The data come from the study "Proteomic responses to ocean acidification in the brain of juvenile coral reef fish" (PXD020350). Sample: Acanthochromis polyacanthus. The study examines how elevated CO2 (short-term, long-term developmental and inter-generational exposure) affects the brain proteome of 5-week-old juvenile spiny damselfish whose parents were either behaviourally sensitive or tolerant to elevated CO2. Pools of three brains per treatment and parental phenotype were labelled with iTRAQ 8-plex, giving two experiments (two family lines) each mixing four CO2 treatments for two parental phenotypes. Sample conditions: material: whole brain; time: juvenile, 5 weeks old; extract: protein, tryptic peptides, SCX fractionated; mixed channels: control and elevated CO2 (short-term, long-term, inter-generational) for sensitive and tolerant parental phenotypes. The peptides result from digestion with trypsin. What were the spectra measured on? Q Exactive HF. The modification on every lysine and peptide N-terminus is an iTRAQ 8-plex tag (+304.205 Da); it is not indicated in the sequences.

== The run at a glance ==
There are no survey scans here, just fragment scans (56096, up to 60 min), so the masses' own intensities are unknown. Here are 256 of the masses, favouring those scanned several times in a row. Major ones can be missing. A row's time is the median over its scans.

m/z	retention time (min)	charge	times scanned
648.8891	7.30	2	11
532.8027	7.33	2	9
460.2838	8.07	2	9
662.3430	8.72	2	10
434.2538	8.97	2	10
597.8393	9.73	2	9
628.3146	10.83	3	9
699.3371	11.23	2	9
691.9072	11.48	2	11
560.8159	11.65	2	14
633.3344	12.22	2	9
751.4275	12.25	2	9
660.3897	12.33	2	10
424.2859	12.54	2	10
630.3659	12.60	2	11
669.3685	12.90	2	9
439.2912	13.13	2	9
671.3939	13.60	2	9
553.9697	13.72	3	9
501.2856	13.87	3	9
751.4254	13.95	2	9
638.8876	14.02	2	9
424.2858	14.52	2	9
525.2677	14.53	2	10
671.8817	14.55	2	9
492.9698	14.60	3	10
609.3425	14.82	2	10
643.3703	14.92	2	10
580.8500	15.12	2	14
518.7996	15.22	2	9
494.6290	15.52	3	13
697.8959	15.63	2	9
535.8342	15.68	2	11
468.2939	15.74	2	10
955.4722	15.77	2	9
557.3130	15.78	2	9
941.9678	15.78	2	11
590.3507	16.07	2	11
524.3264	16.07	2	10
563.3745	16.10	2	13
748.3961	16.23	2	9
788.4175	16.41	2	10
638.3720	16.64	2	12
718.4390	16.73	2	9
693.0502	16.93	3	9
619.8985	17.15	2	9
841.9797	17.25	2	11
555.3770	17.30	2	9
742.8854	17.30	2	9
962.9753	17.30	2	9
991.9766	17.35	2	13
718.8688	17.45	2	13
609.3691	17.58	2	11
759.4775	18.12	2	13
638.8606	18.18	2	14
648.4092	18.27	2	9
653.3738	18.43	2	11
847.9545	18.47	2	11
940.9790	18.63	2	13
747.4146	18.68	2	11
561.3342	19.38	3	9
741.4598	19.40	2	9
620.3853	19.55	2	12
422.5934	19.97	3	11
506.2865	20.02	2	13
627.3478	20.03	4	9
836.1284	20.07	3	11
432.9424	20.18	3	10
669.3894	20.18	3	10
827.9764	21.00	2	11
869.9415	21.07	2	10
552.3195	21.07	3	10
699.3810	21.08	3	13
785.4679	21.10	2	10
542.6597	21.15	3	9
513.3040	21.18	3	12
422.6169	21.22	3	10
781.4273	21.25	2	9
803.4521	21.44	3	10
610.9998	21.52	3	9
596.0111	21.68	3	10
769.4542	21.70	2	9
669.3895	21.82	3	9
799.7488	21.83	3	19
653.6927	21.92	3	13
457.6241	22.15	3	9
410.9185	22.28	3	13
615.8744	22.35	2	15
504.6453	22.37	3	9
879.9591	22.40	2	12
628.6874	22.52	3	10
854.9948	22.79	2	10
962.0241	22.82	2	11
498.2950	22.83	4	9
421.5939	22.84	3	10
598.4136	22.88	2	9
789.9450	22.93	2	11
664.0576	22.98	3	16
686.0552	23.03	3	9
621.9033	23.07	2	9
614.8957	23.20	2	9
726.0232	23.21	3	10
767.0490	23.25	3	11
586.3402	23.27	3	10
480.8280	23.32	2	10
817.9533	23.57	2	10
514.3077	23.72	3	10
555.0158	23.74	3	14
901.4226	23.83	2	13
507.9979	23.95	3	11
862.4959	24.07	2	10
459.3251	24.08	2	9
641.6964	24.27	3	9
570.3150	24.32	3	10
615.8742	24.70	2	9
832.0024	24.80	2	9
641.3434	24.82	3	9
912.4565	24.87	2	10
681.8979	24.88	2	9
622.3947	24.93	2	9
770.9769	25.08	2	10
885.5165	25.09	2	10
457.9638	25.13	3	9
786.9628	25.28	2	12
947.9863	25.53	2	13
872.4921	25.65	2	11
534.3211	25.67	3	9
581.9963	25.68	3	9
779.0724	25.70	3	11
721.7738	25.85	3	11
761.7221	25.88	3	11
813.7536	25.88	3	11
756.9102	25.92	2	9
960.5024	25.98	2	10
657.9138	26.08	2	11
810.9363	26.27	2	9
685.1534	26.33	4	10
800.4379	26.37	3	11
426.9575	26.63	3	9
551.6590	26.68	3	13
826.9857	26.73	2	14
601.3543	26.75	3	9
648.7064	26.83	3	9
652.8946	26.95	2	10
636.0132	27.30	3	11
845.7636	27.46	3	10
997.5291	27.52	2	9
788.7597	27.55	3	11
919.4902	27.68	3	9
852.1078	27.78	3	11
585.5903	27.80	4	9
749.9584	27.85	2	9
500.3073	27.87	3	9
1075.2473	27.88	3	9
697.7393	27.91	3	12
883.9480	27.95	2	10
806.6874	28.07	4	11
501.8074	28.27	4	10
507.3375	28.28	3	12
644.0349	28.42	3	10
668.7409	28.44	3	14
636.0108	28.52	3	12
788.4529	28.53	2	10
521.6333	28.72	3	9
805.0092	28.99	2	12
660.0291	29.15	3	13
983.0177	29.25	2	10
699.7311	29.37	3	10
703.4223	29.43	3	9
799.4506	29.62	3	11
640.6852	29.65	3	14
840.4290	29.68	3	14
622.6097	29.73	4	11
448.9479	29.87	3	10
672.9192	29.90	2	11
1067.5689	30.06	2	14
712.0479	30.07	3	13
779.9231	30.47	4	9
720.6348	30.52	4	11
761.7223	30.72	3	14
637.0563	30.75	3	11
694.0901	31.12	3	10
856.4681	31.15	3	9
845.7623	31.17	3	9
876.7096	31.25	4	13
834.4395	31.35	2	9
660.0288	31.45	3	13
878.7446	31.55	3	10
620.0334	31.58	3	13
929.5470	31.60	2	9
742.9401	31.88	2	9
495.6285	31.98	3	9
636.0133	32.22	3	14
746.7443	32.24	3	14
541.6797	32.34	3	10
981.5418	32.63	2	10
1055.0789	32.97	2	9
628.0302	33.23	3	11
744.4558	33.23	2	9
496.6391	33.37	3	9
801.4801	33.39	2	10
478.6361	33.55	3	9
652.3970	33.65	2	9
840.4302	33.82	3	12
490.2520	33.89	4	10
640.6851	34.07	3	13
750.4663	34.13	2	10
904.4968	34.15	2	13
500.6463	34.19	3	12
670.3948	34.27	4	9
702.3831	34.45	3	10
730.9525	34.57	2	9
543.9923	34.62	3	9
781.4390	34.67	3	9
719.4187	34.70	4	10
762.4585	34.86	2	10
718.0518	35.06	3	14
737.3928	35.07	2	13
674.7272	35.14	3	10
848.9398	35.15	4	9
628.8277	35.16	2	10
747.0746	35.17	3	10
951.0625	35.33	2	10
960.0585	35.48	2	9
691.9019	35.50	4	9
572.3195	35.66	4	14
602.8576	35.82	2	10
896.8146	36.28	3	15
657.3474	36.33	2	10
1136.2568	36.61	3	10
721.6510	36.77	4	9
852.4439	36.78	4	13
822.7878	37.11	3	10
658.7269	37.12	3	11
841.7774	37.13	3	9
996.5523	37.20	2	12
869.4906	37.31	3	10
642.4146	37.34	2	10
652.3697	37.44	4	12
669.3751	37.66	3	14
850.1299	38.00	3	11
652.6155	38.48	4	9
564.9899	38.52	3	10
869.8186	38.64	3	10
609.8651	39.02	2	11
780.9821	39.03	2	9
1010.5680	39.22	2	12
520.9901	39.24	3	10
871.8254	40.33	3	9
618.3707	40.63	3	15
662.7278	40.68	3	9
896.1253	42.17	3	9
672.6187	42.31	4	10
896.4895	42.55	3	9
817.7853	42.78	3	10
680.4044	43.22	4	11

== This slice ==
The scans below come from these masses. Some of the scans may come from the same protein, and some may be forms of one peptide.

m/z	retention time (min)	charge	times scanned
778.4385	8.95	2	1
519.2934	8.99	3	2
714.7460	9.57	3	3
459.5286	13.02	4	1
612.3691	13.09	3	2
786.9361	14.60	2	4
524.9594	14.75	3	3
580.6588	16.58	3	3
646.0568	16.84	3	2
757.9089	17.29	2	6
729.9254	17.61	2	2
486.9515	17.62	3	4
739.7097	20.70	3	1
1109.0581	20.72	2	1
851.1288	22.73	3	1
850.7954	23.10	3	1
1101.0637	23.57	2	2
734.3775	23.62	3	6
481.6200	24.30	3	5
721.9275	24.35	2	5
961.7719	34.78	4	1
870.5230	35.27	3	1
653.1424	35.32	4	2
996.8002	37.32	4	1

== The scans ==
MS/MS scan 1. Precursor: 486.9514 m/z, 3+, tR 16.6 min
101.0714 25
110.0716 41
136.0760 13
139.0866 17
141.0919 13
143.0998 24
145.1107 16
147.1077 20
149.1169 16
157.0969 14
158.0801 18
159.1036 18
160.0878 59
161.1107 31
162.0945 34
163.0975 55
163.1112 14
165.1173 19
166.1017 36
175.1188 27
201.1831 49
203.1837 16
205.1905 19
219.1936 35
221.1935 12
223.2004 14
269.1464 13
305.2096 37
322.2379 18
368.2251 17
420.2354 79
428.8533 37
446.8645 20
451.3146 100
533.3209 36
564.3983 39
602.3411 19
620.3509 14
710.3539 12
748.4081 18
Ranked matches:
1. DLSQM(+15.99)LK | 0.99
Source protein: Syntaxin-binding protein 1 (A0A3Q1FD72)
Peak labels: [(101.0714, "imm Q"), (305.2096, "cleaved tag"), (420.2354, "b1"), (451.3146, "y1"), (533.3209, "b2"), (564.3983, "y2"), (602.3411, "b3-H2O"), (620.3509, "b3"), (748.4081, "b4")]

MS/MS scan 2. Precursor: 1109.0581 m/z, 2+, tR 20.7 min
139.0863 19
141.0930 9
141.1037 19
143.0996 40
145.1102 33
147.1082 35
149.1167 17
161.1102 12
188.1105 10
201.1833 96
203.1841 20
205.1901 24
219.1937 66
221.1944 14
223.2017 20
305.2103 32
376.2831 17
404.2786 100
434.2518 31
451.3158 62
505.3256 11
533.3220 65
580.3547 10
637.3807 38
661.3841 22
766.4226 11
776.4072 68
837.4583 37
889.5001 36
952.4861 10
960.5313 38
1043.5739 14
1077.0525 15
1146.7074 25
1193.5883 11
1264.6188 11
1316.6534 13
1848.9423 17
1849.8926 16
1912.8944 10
Ranked matches:
1. VEQDLAM(+15.99)GTDAEGEK | 0.99
Source protein: Syntaxin-binding protein 1 (A0A3Q1FD72)
Peak labels: [(305.2103, "cleaved tag"), (376.2831, "a1"), (404.2786, "b1"), (451.3158, "y1"), (505.3256, "a2"), (533.3220, "b2"), (580.3547, "y2"), (637.3807, "y3"), (661.3841, "b3"), (766.4226, "y4"), (776.4072, "b4"), (837.4583, "y5"), (889.5001, "b5"), (952.4861, "y6"), (960.5313, "b6"), (1077.0525, "parent-CH4SO++"), (1193.5883, "y9-CH4SO"), (1316.6534, "b10-CH4SO")]

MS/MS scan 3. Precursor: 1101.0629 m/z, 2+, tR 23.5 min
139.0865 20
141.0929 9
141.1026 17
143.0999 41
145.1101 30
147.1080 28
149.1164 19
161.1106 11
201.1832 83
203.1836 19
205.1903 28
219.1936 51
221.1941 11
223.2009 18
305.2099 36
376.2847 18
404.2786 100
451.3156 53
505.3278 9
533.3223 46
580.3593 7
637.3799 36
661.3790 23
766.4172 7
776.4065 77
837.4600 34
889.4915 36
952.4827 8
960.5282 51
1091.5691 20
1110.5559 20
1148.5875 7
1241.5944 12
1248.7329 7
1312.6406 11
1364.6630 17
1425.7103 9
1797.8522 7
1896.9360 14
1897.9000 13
Against scan 2, this peptide measures about 15.99 Da lighter. Recurring here: that scan's b5, b6, y1, y2, y3, y4, y5 and y6.
Ranked matches:
1. VEQDLAMGTDAEGEK | 0.99
Source protein: Syntaxin-binding protein 1 (A0A3Q1FD72)
Peak labels: [(305.2099, "cleaved tag"), (376.2847, "a1"), (404.2786, "b1"), (451.3156, "y1"), (505.3278, "a2"), (533.3223, "b2"), (580.3593, "y2"), (637.3799, "y3"), (661.3790, "b3"), (766.4172, "y4"), (776.4065, "b4"), (837.4600, "y5"), (889.4915, "b5"), (952.4827, "y6"), (960.5282, "b6"), (1091.5691, "b7"), (1110.5559, "y8"), (1148.5875, "b8"), (1241.5944, "y9"), (1312.6406, "y10"), (1364.6630, "b10"), (1425.7103, "y11"), (1797.8522, "y14")]

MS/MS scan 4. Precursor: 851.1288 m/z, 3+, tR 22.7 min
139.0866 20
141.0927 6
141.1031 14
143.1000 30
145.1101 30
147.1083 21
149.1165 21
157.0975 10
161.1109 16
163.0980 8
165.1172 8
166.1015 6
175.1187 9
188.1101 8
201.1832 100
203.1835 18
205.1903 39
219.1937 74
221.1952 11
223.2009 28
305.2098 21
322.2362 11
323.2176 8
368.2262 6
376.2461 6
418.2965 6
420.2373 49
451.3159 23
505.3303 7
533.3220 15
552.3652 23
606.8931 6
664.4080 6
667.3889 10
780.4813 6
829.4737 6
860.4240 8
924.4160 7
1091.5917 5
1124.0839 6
Ranked matches:
1. DIM(+15.99)EDAIDDKLDTK isolated at M+1 | 0.99
Source protein: Syntaxin-binding protein 1 (A0A3Q1FD72)
Peak labels: [(305.2098, "cleaved tag"), (420.2373, "b1"), (451.3159, "y1"), (505.3303, "a2"), (533.3220, "b2"), (552.3652, "y2"), (606.8931, "y5++"), (664.4080, "y6++"), (667.3889, "y3"), (780.4813, "y4"), (860.4240, "b5-CH4SO"), (924.4160, "b5")]

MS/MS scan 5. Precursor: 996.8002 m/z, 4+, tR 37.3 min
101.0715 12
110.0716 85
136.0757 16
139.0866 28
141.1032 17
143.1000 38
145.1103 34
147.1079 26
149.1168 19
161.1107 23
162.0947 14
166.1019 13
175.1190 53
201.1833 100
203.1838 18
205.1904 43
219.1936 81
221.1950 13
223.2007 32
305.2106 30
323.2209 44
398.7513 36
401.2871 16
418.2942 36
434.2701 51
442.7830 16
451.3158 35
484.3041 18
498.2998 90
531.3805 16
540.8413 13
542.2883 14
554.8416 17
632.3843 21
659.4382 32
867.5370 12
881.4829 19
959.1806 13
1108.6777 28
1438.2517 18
Ranked matches:
1. LIQHAQIPPEDSEIITNMAHLGVPIITDSTLRR isolated at M+1 | 0.90
Source protein: Syntaxin-binding protein 1 (A0A3Q1FD72)
Peak labels: [(101.0715, "imm Q"), (110.0716, "imm H"), (175.1190, "y1"), (305.2106, "cleaved tag"), (398.7513, "b4++"), (418.2942, "b1"), (434.2701, "b5++"), (498.2998, "b6++"), (531.3805, "b2"), (554.8416, "b7++"), (632.3843, "y5"), (659.4382, "b3"), (867.5370, "b5"), (1108.6777, "b7"), (1438.2517, "y26++")]

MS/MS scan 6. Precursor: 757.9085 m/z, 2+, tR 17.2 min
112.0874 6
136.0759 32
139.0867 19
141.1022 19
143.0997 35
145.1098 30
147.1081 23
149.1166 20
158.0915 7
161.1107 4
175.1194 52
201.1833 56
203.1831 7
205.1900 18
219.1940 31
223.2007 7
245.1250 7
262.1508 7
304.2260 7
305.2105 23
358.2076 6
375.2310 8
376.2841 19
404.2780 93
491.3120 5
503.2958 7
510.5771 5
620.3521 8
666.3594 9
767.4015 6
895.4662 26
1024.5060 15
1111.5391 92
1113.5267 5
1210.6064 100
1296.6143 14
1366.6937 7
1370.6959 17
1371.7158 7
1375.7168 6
Ranked matches:
1. VSEQTYQLSR | 0.99
Source protein: Syntaxin-binding protein 1 (A0A3Q1FD72)
Peak labels: [(112.0874, "imm R-NH3"), (136.0759, "imm Y"), (158.0915, "y1-NH3"), (175.1194, "y1"), (245.1250, "y2-NH3"), (262.1508, "y2"), (305.2105, "cleaved tag"), (358.2076, "y3-NH3"), (375.2310, "y3"), (376.2841, "a1"), (404.2780, "b1"), (491.3120, "b2"), (503.2958, "y4"), (620.3521, "b3"), (666.3594, "y5"), (767.4015, "y6"), (895.4662, "y7"), (1024.5060, "y8"), (1111.5391, "y9")]

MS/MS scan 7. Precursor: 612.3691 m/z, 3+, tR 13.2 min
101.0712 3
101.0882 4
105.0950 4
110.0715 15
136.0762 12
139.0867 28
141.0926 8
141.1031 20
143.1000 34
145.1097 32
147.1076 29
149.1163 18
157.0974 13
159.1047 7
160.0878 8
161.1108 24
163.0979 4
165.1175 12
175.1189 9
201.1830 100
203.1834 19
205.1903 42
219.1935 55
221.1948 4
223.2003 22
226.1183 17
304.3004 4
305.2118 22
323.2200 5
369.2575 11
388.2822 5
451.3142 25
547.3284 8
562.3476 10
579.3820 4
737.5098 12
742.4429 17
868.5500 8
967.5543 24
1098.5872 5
Ranked matches:
1. KMPQYQK | 0.99
Source protein: Syntaxin-binding protein 1 (A0A3Q1FD72)
Peak labels: [(101.0712, "imm Q"), (136.0762, "imm Y"), (305.2118, "cleaved tag"), (369.2575, "b1++"), (451.3142, "y1"), (547.3284, "b4++"), (562.3476, "y2-NH3"), (579.3820, "y2"), (737.5098, "b1"), (742.4429, "y3"), (868.5500, "b2"), (967.5543, "y5"), (1098.5872, "y6")]

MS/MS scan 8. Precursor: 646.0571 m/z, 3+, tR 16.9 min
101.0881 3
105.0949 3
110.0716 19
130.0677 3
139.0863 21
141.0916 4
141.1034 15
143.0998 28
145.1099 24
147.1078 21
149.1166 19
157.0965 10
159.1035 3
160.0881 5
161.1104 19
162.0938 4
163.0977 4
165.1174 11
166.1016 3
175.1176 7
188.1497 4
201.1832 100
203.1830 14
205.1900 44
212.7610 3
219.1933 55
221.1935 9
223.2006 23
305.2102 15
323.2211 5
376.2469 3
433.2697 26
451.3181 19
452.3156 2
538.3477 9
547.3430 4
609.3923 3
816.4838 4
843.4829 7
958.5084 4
Ranked matches:
1. QLKDFSASK | 0.90
Source protein: Syntaxin-binding protein 1 (A0A3Q1FD72)
Peak labels: [(305.2102, "cleaved tag"), (433.2697, "b1"), (451.3181, "y1"), (538.3477, "y2"), (547.3430, "b4++"), (609.3923, "y3"), (843.4829, "y5"), (958.5084, "y6")]

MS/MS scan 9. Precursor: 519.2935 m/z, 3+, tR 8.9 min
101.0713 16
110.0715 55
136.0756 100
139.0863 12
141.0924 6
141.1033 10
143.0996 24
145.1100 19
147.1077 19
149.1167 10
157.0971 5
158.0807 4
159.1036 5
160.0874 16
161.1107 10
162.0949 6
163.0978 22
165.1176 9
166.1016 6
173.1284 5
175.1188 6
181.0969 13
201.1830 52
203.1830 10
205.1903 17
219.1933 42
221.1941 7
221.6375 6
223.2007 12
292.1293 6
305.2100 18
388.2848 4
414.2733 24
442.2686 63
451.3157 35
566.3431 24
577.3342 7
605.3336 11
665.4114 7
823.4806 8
Ranked matches:
1. HYQGTVDK | 0.99
Source protein: Syntaxin-binding protein 1 (A0A3Q1FD72)
Peak labels: [(101.0713, "imm Q"), (110.0715, "imm H"), (136.0756, "imm Y"), (221.6375, "b1++"), (292.1293, "int. YQ"), (305.2100, "cleaved tag"), (414.2733, "a1"), (442.2686, "b1"), (451.3157, "y1"), (566.3431, "y2"), (577.3342, "a2"), (605.3336, "b2"), (665.4114, "y3"), (823.4806, "y5")]

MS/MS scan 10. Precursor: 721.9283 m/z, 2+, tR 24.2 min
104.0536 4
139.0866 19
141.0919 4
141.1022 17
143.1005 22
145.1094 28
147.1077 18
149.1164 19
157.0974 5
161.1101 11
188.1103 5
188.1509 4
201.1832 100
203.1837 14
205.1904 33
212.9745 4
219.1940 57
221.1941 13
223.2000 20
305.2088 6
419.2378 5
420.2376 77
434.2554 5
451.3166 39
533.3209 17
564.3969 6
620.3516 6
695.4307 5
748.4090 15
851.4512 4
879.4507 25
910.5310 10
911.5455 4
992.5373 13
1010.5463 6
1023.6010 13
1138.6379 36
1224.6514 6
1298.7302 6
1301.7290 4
Against scan 1, the neutral mass is about 15.99 Da lighter. The peaks in common include scan 1's b1, b2, b3, b4, y1 and y2.
Ranked matches:
1. DLSQMLK | 0.99
Source protein: Syntaxin-binding protein 1 (A0A3Q1FD72)
Peak labels: [(104.0536, "imm M"), (305.2088, "cleaved tag"), (420.2376, "b1"), (451.3166, "y1"), (533.3209, "b2"), (564.3969, "y2"), (620.3516, "b3"), (695.4307, "y3"), (748.4090, "b4"), (851.4512, "a5"), (879.4507, "b5"), (910.5310, "y5"), (992.5373, "b6"), (1023.6010, "y6")]

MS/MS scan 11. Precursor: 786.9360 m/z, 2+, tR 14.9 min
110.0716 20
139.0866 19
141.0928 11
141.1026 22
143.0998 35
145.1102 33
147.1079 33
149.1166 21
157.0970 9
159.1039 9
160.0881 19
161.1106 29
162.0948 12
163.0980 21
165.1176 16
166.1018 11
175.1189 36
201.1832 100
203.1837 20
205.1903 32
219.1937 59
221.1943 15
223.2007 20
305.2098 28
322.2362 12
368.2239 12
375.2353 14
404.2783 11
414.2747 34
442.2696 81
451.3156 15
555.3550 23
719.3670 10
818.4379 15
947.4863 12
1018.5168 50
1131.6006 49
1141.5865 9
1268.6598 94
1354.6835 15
Ranked matches:
1. HIAEVSQEVTR | 0.99
Source protein: Syntaxin-binding protein 1 (A0A3Q1FD72)
Peak labels: [(110.0716, "imm H"), (175.1189, "y1"), (375.2353, "y3"), (414.2747, "a1"), (442.2696, "b1"), (555.3550, "b2"), (719.3670, "y6"), (818.4379, "y7"), (947.4863, "y8"), (1018.5168, "y9"), (1131.6006, "y10")]

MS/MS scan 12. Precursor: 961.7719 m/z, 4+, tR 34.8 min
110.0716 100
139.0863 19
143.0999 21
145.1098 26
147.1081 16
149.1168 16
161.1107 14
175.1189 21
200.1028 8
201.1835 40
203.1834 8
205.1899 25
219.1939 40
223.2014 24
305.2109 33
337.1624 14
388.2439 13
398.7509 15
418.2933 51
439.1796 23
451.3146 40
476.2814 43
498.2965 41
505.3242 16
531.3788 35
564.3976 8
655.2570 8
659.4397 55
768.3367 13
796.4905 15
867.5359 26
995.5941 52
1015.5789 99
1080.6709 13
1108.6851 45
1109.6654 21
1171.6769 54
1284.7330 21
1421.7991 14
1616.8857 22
Ranked matches:
1. LIQHAQIPPEDSEIITNM(+15.99)AHLGVPIITDSTLR isolated at M+1 | 0.85
2. something unlisted | 0.15
Source protein: Syntaxin-binding protein 1 (A0A3Q1FD72)
Peak labels: [(110.0716, "imm H"), (175.1189, "y1"), (200.1028, "int. AQ"), (305.2109, "cleaved tag"), (337.1624, "int. QHA"), (398.7509, "b4++"), (418.2933, "b1"), (439.1796, "int. PPED"), (476.2814, "y4"), (498.2965, "b6++"), (531.3788, "b2"), (655.2570, "int. PPEDSE"), (659.4397, "b3"), (796.4905, "b4"), (867.5359, "b5"), (995.5941, "b6"), (1015.5789, "y9"), (1108.6851, "b7"), (1171.6769, "y11"), (1284.7330, "y12"), (1421.7991, "y13"), (1616.8857, "b12-NH3")]

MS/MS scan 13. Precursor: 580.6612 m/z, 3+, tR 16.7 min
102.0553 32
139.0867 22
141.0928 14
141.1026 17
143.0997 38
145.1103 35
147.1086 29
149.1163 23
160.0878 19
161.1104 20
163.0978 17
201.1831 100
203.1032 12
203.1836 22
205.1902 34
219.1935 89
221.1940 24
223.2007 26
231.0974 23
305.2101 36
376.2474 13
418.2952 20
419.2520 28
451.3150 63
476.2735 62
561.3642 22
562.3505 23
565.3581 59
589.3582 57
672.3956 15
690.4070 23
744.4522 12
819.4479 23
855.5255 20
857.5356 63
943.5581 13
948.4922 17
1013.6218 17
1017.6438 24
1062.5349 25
Ranked matches:
1. NGITEENLNK | 0.99
Source protein: Syntaxin-binding protein 1 (A0A3Q1FD72)
Peak labels: [(102.0553, "imm E"), (305.2101, "cleaved tag"), (419.2520, "b1"), (451.3150, "y1"), (476.2735, "b2"), (561.3642, "a3"), (565.3581, "y2"), (589.3582, "b3"), (672.3956, "b4-H2O"), (690.4070, "b4"), (819.4479, "b5"), (948.4922, "b6"), (1062.5349, "b7")]

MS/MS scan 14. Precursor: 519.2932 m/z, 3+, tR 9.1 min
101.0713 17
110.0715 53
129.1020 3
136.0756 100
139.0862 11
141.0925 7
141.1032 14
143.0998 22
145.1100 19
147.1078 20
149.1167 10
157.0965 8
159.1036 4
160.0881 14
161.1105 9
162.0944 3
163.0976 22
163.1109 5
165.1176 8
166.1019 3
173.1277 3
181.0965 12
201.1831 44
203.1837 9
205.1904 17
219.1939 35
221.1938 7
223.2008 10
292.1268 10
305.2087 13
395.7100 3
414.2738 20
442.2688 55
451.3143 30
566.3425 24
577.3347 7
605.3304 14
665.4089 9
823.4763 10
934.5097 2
The same precursor as scan 9 and at about the same time. Recurring here: that scan's b1, b2, y1, y2, y3 and y5.
Ranked matches:
1. HYQGTVDK | 0.99
Source protein: Syntaxin-binding protein 1 (A0A3Q1FD72)
Peak labels: [(101.0713, "imm Q"), (110.0715, "imm H"), (136.0756, "imm Y"), (292.1268, "int. YQ"), (305.2087, "cleaved tag"), (395.7100, "b4++"), (414.2738, "a1"), (442.2688, "b1"), (451.3143, "y1"), (566.3425, "y2"), (577.3347, "a2"), (605.3304, "b2"), (665.4089, "y3"), (823.4763, "y5"), (934.5097, "y6-NH3")]

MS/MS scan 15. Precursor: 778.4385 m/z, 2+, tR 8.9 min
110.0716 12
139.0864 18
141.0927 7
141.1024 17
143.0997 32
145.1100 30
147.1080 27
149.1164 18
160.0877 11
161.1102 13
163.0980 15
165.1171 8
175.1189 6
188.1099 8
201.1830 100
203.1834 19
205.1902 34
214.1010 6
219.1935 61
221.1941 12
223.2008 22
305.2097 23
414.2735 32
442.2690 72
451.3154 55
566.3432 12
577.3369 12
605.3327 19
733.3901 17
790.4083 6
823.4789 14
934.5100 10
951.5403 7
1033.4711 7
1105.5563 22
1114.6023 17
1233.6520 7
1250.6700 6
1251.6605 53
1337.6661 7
Same neutral mass as scan 9, at another charge and at about the same time. The peaks in common include scan 9's b1, b2, y1, y2 and y5.
Ranked matches:
1. HYQGTVDK | 0.99
Source protein: Syntaxin-binding protein 1 (A0A3Q1FD72)
Peak labels: [(110.0716, "imm H"), (305.2097, "cleaved tag"), (414.2735, "a1"), (442.2690, "b1"), (451.3154, "y1"), (566.3432, "y2"), (577.3369, "a2"), (605.3327, "b2"), (733.3901, "b3"), (790.4083, "b4"), (823.4789, "y5"), (934.5100, "y6-NH3"), (951.5403, "y6"), (1105.5563, "b7"), (1114.6023, "y7")]

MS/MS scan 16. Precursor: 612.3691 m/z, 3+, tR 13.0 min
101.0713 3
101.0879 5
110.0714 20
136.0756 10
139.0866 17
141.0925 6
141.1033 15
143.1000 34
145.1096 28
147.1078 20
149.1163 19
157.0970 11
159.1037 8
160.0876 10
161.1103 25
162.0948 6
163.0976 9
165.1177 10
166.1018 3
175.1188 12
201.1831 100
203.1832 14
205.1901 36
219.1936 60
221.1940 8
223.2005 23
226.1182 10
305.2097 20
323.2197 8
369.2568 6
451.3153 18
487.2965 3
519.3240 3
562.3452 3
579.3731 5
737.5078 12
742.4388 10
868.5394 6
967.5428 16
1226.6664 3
The same precursor as scan 7 and at about the same time. The peaks in common include that scan's b1, b1++, b2, y1, y2, y3 and y5.
Ranked matches:
1. KMPQYQK | 0.90
Source protein: Syntaxin-binding protein 1 (A0A3Q1FD72)
Peak labels: [(101.0713, "imm Q"), (136.0756, "imm Y"), (305.2097, "cleaved tag"), (369.2568, "b1++"), (451.3153, "y1"), (562.3452, "y2-NH3"), (579.3731, "y2"), (737.5078, "b1"), (742.4388, "y3"), (868.5394, "b2"), (967.5428, "y5")]

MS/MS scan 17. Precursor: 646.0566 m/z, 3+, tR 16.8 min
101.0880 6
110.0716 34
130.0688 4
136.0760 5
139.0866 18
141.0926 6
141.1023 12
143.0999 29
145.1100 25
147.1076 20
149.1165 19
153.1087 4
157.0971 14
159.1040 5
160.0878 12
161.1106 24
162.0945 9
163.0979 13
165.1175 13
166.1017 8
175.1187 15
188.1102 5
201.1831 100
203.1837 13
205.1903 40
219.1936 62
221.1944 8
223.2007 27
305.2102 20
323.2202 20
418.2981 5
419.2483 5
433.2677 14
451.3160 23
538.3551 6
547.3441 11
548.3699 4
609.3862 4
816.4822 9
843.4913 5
The same precursor as scan 8 and at about the same time. Recurring here: scan 8's b1, b4++, y1, y2, y3 and y5.
Ranked matches:
1. QLKDFSASK | 0.90
Source protein: Syntaxin-binding protein 1 (A0A3Q1FD72)
Peak labels: [(305.2102, "cleaved tag"), (433.2677, "b1"), (451.3160, "y1"), (538.3551, "y2"), (547.3441, "b4++"), (609.3862, "y3"), (843.4913, "y5")]

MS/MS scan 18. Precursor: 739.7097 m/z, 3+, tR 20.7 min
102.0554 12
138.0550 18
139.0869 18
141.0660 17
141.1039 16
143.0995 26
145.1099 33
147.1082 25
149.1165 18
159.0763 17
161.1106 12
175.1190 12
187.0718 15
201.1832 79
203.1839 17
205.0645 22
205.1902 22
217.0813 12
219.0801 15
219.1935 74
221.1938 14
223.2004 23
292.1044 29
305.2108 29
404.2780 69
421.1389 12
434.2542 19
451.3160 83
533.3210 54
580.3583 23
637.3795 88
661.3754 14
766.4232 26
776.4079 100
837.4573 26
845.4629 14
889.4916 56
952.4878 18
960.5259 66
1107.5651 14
Same neutral mass as scan 2, at another charge and at about the same time. Shared peaks include scan 2's b5, b6, y1, y2, y3, y4, y5 and y6.
Ranked matches:
1. VEQDLAM(+15.99)GTDAEGEK | 0.99
Source protein: Syntaxin-binding protein 1 (A0A3Q1FD72)
Peak labels: [(102.0554, "imm E"), (141.0660, "int. GT-H2O"), (159.0763, "int. GT"), (187.0718, "int. DA"), (205.0645, "int. M(+15.99)G"), (217.0813, "int. TD"), (219.0801, "int. AM(+15.99)"), (305.2108, "cleaved tag"), (404.2780, "b1"), (421.1389, "int. M(+15.99)GTD"), (451.3160, "y1"), (533.3210, "b2"), (580.3583, "y2"), (637.3795, "y3"), (661.3754, "b3"), (766.4232, "y4"), (776.4079, "b4"), (837.4573, "y5"), (889.4916, "b5"), (952.4878, "y6"), (960.5259, "b6"), (1107.5651, "b7")]

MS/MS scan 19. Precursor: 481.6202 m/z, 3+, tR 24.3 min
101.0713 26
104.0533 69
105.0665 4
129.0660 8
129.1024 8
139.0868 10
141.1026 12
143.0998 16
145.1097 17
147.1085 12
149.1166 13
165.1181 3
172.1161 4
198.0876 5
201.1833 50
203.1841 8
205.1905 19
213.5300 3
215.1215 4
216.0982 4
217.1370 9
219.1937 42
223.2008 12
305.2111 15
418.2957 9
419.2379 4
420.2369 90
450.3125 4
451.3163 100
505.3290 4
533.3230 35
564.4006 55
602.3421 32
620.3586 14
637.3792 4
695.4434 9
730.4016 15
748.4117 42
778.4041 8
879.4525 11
The same neutral mass as scan 10, in a different charge state and at about the same time. The peaks in common include scan 10's b1, b2, b3, b4, b5, y1, y2 and y3.
Ranked matches:
1. DLSQMLK | 0.99
Source protein: Syntaxin-binding protein 1 (A0A3Q1FD72)
Peak labels: [(101.0713, "imm Q"), (104.0533, "imm M"), (198.0876, "int. SQ-H2O"), (216.0982, "int. SQ"), (305.2111, "cleaved tag"), (420.2369, "b1"), (451.3163, "y1"), (505.3290, "a2"), (533.3230, "b2"), (564.4006, "y2"), (602.3421, "b3-H2O"), (620.3586, "b3"), (695.4434, "y3"), (730.4016, "b4-H2O"), (748.4117, "b4"), (879.4525, "b5")]

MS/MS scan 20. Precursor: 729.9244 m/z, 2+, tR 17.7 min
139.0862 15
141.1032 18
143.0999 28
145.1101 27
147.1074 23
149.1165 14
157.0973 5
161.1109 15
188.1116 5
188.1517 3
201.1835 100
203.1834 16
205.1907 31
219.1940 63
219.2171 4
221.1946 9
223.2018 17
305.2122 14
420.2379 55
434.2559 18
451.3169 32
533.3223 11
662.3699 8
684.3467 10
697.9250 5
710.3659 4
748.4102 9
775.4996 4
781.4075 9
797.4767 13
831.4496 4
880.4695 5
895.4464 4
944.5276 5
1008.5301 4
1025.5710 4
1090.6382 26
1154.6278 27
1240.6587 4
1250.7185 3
Same neutral mass as scan 1, at another charge. Recurring here: that scan's b1, b2, b4 and y1.
Ranked matches:
1. DLSQM(+15.99)LK | 0.98
Source protein: Syntaxin-binding protein 1 (A0A3Q1FD72)
Peak labels: [(305.2122, "cleaved tag"), (420.2379, "b1"), (451.3169, "y1"), (533.3223, "b2"), (697.9250, "parent-CH4SO++"), (748.4102, "b4"), (775.4996, "y4-CH4SO"), (831.4496, "b5-CH4SO"), (895.4464, "b5"), (944.5276, "b6-CH4SO"), (1008.5301, "b6")]

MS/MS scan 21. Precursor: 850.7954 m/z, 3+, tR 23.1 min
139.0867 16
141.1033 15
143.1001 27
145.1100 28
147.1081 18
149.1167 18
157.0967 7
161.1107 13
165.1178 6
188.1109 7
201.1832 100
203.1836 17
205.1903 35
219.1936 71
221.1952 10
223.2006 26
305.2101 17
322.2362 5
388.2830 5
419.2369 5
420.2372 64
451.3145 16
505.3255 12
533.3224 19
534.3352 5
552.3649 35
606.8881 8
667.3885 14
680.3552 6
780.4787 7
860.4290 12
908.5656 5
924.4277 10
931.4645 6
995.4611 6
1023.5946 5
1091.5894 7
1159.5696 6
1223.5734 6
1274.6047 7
Ranked matches:
1. DIM(+15.99)EDAIDDKLDTK | 0.99
Source protein: Syntaxin-binding protein 1 (A0A3Q1FD72)
Peak labels: [(305.2101, "cleaved tag"), (420.2372, "b1"), (451.3145, "y1"), (505.3255, "a2"), (533.3224, "b2"), (552.3649, "y2"), (606.8881, "y5++"), (667.3885, "y3"), (680.3552, "b3"), (780.4787, "y4"), (860.4290, "b5-CH4SO"), (924.4277, "b5"), (931.4645, "b6-CH4SO"), (995.4611, "b6"), (1159.5696, "b8-CH4SO"), (1223.5734, "b8"), (1274.6047, "b9-CH4SO")]

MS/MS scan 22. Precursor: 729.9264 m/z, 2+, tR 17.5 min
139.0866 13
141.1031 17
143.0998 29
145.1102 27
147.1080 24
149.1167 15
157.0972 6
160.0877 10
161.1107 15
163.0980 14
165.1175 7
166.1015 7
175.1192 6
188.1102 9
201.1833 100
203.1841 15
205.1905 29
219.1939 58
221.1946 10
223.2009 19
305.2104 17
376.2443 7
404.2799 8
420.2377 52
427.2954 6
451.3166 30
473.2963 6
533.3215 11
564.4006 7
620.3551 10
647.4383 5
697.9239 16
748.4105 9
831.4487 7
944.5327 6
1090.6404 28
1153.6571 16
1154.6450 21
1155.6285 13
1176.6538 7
The same precursor as scan 20 and at about the same time. Shared peaks include scan 20's b1, b2, b4 and y1.
Ranked matches:
1. DLSQM(+15.99)LK | 0.99
Source protein: Syntaxin-binding protein 1 (A0A3Q1FD72)
Peak labels: [(305.2104, "cleaved tag"), (420.2377, "b1"), (451.3166, "y1"), (533.3215, "b2"), (564.4006, "y2"), (620.3551, "b3"), (647.4383, "y3-CH4SO"), (697.9239, "parent-CH4SO++"), (748.4105, "b4"), (831.4487, "b5-CH4SO"), (944.5327, "b6-CH4SO")]

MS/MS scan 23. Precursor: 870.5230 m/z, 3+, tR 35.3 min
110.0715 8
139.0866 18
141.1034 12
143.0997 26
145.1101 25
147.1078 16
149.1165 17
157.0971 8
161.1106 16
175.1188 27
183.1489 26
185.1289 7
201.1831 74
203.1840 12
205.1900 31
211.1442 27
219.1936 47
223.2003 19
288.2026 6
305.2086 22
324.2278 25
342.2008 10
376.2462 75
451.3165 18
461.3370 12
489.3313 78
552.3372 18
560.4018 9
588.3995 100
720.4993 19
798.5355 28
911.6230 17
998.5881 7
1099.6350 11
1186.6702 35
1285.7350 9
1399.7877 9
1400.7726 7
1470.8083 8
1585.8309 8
Ranked matches:
1. AIVPILLDANVSTYDKIR | 0.99
Source protein: Syntaxin-binding protein 1 (A0A3Q1FD72)
Peak labels: [(175.1188, "y1"), (183.1489, "int. PI-CO"), (211.1442, "int. PI"), (288.2026, "y2"), (305.2086, "cleaved tag"), (324.2278, "int. PIL"), (342.2008, "int. LLD"), (376.2462, "b1"), (461.3370, "a2"), (489.3313, "b2"), (552.3372, "int. PILLD"), (560.4018, "a3"), (588.3995, "b3"), (720.4993, "y3"), (798.5355, "b5"), (911.6230, "b6"), (998.5881, "y5"), (1099.6350, "y6"), (1186.6702, "y7"), (1285.7350, "y8"), (1399.7877, "y9"), (1470.8083, "y10"), (1585.8309, "y11")]

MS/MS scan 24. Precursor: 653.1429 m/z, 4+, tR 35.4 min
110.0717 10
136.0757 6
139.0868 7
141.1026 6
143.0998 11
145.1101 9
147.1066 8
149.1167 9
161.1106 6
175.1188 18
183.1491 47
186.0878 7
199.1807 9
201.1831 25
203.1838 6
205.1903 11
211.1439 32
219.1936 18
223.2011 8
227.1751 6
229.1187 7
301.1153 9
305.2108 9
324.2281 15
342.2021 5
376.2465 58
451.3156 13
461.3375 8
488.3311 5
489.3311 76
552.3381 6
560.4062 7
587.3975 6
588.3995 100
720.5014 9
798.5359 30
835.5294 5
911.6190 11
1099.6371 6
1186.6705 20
Same neutral mass as scan 23, in a different charge state and at about the same time. Shared peaks include that scan's b2, b3, b5, b6, y1, y3, y6 and y7.
Ranked matches:
1. AIVPILLDANVSTYDKIR | 0.99
Source protein: Syntaxin-binding protein 1 (A0A3Q1FD72)
Peak labels: [(136.0757, "imm Y"), (175.1188, "y1"), (183.1491, "int. PI-CO"), (186.0878, "int. AN"), (199.1807, "int. IL-CO"), (211.1439, "int. PI"), (227.1751, "int. IL"), (229.1187, "int. LD"), (301.1153, "int. DAN"), (305.2108, "cleaved tag"), (324.2281, "int. PIL"), (342.2021, "int. LLD"), (376.2465, "b1"), (461.3375, "a2"), (489.3311, "b2"), (552.3381, "int. PILLD"), (560.4062, "a3"), (588.3995, "b3"), (720.5014, "y3"), (798.5359, "b5"), (835.5294, "y4"), (911.6190, "b6"), (1099.6371, "y6"), (1186.6705, "y7")]

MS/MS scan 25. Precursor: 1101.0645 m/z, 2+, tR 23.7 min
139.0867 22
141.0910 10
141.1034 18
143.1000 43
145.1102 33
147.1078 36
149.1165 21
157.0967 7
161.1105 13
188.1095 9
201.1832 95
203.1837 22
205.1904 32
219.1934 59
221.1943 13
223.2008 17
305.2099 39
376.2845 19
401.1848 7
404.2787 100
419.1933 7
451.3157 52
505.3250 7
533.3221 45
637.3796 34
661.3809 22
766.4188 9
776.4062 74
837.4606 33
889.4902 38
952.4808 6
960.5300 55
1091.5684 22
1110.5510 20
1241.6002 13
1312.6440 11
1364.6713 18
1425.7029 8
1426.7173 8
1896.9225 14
Same precursor as scan 3 and at about the same time. The peaks in common include scan 3's y3, y4, y5, y6, y8, y9, y10 and y11.
Ranked matches:
1. VEQDLAMGTDAEGEK | 0.99
Source protein: Syntaxin-binding protein 1 (A0A3Q1FD72)
Peak labels: [(305.2099, "cleaved tag"), (376.2845, "a1"), (404.2787, "b1"), (451.3157, "y1"), (505.3250, "a2"), (533.3221, "b2"), (637.3796, "y3"), (661.3809, "b3"), (766.4188, "y4"), (776.4062, "b4"), (837.4606, "y5"), (889.4902, "b5"), (952.4808, "y6"), (960.5300, "b6"), (1091.5684, "b7"), (1110.5510, "y8"), (1241.6002, "y9"), (1312.6440, "y10"), (1364.6713, "b10"), (1425.7029, "y11"), (1426.7173, "y11 iso1")]

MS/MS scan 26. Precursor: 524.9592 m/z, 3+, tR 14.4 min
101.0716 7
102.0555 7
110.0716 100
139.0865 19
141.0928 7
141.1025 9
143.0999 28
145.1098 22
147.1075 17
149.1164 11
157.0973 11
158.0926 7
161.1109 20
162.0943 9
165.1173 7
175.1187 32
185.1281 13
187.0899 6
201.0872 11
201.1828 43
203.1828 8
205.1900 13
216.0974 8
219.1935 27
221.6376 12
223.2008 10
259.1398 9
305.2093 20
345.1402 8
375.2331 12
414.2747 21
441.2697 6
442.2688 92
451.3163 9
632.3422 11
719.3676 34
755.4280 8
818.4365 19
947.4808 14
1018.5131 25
Same neutral mass as scan 11, in a different charge state. The peaks in common include scan 11's b1, y1, y3, y6, y7, y8 and y9.
Ranked matches:
1. HIAEVSQEVTR | 0.99
Source protein: Syntaxin-binding protein 1 (A0A3Q1FD72)
Peak labels: [(101.0716, "imm Q"), (102.0555, "imm E"), (110.0716, "imm H"), (158.0926, "y1-NH3"), (175.1187, "y1"), (185.1281, "int. IA"), (201.0872, "int. AE"), (216.0974, "int. SQ"), (221.6376, "b1++"), (259.1398, "y2-NH3"), (305.2093, "cleaved tag"), (345.1402, "int. SQE"), (375.2331, "y3"), (414.2747, "a1"), (442.2688, "b1"), (632.3422, "y5"), (719.3676, "y6"), (755.4280, "b4"), (818.4365, "y7"), (947.4808, "y8"), (1018.5131, "y9")]

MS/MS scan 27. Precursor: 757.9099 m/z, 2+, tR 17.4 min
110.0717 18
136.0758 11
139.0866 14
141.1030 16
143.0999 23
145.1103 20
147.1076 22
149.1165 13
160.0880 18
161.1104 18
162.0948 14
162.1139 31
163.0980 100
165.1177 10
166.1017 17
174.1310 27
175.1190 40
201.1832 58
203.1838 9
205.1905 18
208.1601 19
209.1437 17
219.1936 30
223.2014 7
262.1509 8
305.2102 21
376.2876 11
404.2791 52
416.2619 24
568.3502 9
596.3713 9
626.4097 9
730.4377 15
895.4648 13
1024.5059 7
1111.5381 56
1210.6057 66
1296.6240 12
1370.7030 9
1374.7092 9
Same precursor as scan 6 and at about the same time. Recurring here: scan 6's b1, y1, y2, y7, y8 and y9.
Ranked matches:
1. VSEQTYQLSR | 0.99
Source protein: Syntaxin-binding protein 1 (A0A3Q1FD72)
Peak labels: [(136.0758, "imm Y"), (175.1190, "y1"), (262.1509, "y2"), (305.2102, "cleaved tag"), (376.2876, "a1"), (404.2791, "b1"), (895.4648, "y7"), (1024.5059, "y8"), (1111.5381, "y9")]

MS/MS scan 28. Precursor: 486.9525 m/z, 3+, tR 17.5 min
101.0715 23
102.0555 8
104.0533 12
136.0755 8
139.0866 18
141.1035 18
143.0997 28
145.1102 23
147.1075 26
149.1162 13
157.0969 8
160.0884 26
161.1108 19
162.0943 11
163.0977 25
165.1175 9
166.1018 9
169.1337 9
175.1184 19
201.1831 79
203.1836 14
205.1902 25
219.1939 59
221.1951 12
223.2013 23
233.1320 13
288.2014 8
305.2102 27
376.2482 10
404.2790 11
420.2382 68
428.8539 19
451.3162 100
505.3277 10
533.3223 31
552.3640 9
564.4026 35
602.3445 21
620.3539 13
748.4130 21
Same neutral mass as scan 20, at another charge and at about the same time. Shared peaks include that scan's b1, b2, b4 and y1.
Ranked matches:
1. DLSQM(+15.99)LK | 0.99
Source protein: Syntaxin-binding protein 1 (A0A3Q1FD72)
Peak labels: [(101.0715, "imm Q"), (104.0533, "imm M"), (305.2102, "cleaved tag"), (420.2382, "b1"), (451.3162, "y1"), (505.3277, "a2"), (533.3223, "b2"), (564.4026, "y2"), (602.3445, "b3-H2O"), (620.3539, "b3"), (748.4130, "b4")]

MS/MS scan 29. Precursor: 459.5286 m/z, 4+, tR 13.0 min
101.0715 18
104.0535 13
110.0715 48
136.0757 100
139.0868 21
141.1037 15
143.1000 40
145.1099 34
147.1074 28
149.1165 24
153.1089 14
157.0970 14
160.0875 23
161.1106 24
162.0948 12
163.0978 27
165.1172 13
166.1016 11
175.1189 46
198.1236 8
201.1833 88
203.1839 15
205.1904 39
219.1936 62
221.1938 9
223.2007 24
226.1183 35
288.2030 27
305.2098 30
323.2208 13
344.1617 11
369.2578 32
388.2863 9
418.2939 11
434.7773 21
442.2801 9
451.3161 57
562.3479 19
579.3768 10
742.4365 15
Same neutral mass as scan 7, in a different charge state and at about the same time. Recurring here: scan 7's b1++, y1, y2 and y3.
Ranked matches:
1. KMPQYQK | 0.99
Source protein: Syntaxin-binding protein 1 (A0A3Q1FD72)
Peak labels: [(101.0715, "imm Q"), (104.0535, "imm M"), (136.0757, "imm Y"), (305.2098, "cleaved tag"), (369.2578, "b1++"), (434.7773, "b2++"), (451.3161, "y1"), (562.3479, "y2-NH3"), (579.3768, "y2"), (742.4365, "y3")]

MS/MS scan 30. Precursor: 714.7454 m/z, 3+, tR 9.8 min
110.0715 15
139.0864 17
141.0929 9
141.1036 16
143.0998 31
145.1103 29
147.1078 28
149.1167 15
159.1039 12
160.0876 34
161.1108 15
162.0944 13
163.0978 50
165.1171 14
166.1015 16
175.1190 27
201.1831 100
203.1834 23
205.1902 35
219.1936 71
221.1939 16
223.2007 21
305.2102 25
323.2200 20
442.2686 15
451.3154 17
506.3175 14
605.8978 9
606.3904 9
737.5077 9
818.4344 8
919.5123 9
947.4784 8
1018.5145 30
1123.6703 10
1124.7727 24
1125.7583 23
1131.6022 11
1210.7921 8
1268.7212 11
Relative to scan 11, this peptide measures about 569.36 Da heavier. Recurring here: scan 11's b1, y1, y7, y8, y9 and y10.
Ranked matches:
1. HKHIAEVSQEVTR | 0.90
Source protein: Syntaxin-binding protein 1 (A0A3Q1FD72)
Peak labels: [(110.0715, "imm H"), (175.1190, "y1"), (305.2102, "cleaved tag"), (442.2686, "b1"), (506.3175, "b3++"), (818.4344, "y7"), (947.4784, "y8"), (1018.5145, "y9"), (1131.6022, "y10")]

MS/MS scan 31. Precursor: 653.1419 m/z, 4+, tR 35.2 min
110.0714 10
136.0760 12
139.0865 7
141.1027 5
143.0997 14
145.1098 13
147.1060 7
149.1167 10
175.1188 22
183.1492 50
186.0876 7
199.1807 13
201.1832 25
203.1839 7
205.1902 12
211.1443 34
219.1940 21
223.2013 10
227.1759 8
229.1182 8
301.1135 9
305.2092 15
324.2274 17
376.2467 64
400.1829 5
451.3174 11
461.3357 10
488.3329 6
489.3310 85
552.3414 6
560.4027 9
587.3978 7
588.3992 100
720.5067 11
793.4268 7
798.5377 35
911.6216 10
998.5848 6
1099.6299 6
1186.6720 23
Same precursor as scan 24 and at about the same time. Recurring here: that scan's b2, b3, b5, b6, y1, y3, y6 and y7.
Ranked matches:
1. AIVPILLDANVSTYDKIR | 0.99
Source protein: Syntaxin-binding protein 1 (A0A3Q1FD72)
Peak labels: [(136.0760, "imm Y"), (175.1188, "y1"), (183.1492, "int. PI-CO"), (186.0876, "int. AN"), (199.1807, "int. IL-CO"), (211.1443, "int. PI"), (227.1759, "int. IL"), (229.1182, "int. LD"), (301.1135, "int. DAN"), (324.2274, "int. PIL"), (376.2467, "b1"), (400.1829, "int. DANV"), (461.3357, "a2"), (489.3310, "b2"), (552.3414, "int. PILLD"), (560.4027, "a3"), (588.3992, "b3"), (720.5067, "y3"), (793.4268, "y11++"), (798.5377, "b5"), (911.6216, "b6"), (998.5848, "y5"), (1099.6299, "y6"), (1186.6720, "y7")]

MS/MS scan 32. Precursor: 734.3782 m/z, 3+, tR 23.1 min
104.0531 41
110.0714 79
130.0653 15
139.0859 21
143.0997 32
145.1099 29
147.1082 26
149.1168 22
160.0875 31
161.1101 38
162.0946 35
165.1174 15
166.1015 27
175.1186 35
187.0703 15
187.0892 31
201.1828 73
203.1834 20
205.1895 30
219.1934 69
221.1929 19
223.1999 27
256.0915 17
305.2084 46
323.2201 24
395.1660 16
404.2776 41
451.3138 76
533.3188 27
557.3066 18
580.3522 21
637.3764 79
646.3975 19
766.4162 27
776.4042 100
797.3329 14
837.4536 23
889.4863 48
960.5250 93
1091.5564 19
Same neutral mass as scan 3, at another charge and at about the same time. The peaks in common include that scan's b5, b6, b7, y1, y2, y3, y4 and y5.
Ranked matches:
1. VEQDLAMGTDAEGEK | 0.99
Source protein: Syntaxin-binding protein 1 (A0A3Q1FD72)
Peak labels: [(104.0531, "imm M"), (187.0703, "int. DA"), (305.2084, "cleaved tag"), (404.2776, "b1"), (451.3138, "y1"), (533.3188, "b2"), (580.3522, "y2"), (637.3764, "y3"), (766.4162, "y4"), (776.4042, "b4"), (837.4536, "y5"), (889.4863, "b5"), (960.5250, "b6"), (1091.5564, "b7")]

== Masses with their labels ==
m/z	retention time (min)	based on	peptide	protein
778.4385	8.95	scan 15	HYQGTVDK	Syntaxin-binding protein 1 (A0A3Q1FD72)
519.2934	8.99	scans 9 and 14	HYQGTVDK	Syntaxin-binding protein 1 (A0A3Q1FD72)
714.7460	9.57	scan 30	HKHIAEVSQEVTR	Syntaxin-binding protein 1 (A0A3Q1FD72)
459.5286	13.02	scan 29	KMPQYQK	Syntaxin-binding protein 1 (A0A3Q1FD72)
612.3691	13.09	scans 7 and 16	KMPQYQK	Syntaxin-binding protein 1 (A0A3Q1FD72)
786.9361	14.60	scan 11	HIAEVSQEVTR	Syntaxin-binding protein 1 (A0A3Q1FD72)
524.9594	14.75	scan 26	HIAEVSQEVTR	Syntaxin-binding protein 1 (A0A3Q1FD72)
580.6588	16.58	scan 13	NGITEENLNK	Syntaxin-binding protein 1 (A0A3Q1FD72)
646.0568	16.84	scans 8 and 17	QLKDFSASK	Syntaxin-binding protein 1 (A0A3Q1FD72)
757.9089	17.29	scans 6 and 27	VSEQTYQLSR	Syntaxin-binding protein 1 (A0A3Q1FD72)
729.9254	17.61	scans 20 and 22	DLSQM(+15.99)LK	Syntaxin-binding protein 1 (A0A3Q1FD72)
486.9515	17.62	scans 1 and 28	DLSQM(+15.99)LK	Syntaxin-binding protein 1 (A0A3Q1FD72)
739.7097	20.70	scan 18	VEQDLAM(+15.99)GTDAEGEK	Syntaxin-binding protein 1 (A0A3Q1FD72)
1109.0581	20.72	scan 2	VEQDLAM(+15.99)GTDAEGEK	Syntaxin-binding protein 1 (A0A3Q1FD72)
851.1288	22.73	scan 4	DIM(+15.99)EDAIDDKLDTK isolated at M+1	Syntaxin-binding protein 1 (A0A3Q1FD72)
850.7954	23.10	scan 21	DIM(+15.99)EDAIDDKLDTK	Syntaxin-binding protein 1 (A0A3Q1FD72)
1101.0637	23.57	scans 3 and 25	VEQDLAMGTDAEGEK	Syntaxin-binding protein 1 (A0A3Q1FD72)
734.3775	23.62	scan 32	VEQDLAMGTDAEGEK	Syntaxin-binding protein 1 (A0A3Q1FD72)
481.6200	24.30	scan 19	DLSQMLK	Syntaxin-binding protein 1 (A0A3Q1FD72)
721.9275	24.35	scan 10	DLSQMLK	Syntaxin-binding protein 1 (A0A3Q1FD72)
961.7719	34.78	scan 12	LIQHAQIPPEDSEIITNM(+15.99)AHLGVPIITDSTLR isolated at M+1	Syntaxin-binding protein 1 (A0A3Q1FD72)
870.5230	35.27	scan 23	AIVPILLDANVSTYDKIR	Syntaxin-binding protein 1 (A0A3Q1FD72)
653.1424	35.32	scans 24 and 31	AIVPILLDANVSTYDKIR	Syntaxin-binding protein 1 (A0A3Q1FD72)
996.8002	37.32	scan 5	LIQHAQIPPEDSEIITNMAHLGVPIITDSTLRR isolated at M+1	Syntaxin-binding protein 1 (A0A3Q1FD72)

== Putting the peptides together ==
- Scans 1, 2, 3, 4, 5, 6, 7, 8, 9, 10, 11, 12, 13, 14, 15, 16, 17, 18, 19, 20, 21, 22, 23, 24, 25, 26, 27, 28, 29, 30, 31 and 32: 13 peptides of Syntaxin-binding protein 1 (A0A3Q1FD72). These scans cover residues 293-314, 326-339, 357-364, 368-382, 389-406, 416-458, 468-477 and 484-497 of its 603 residues.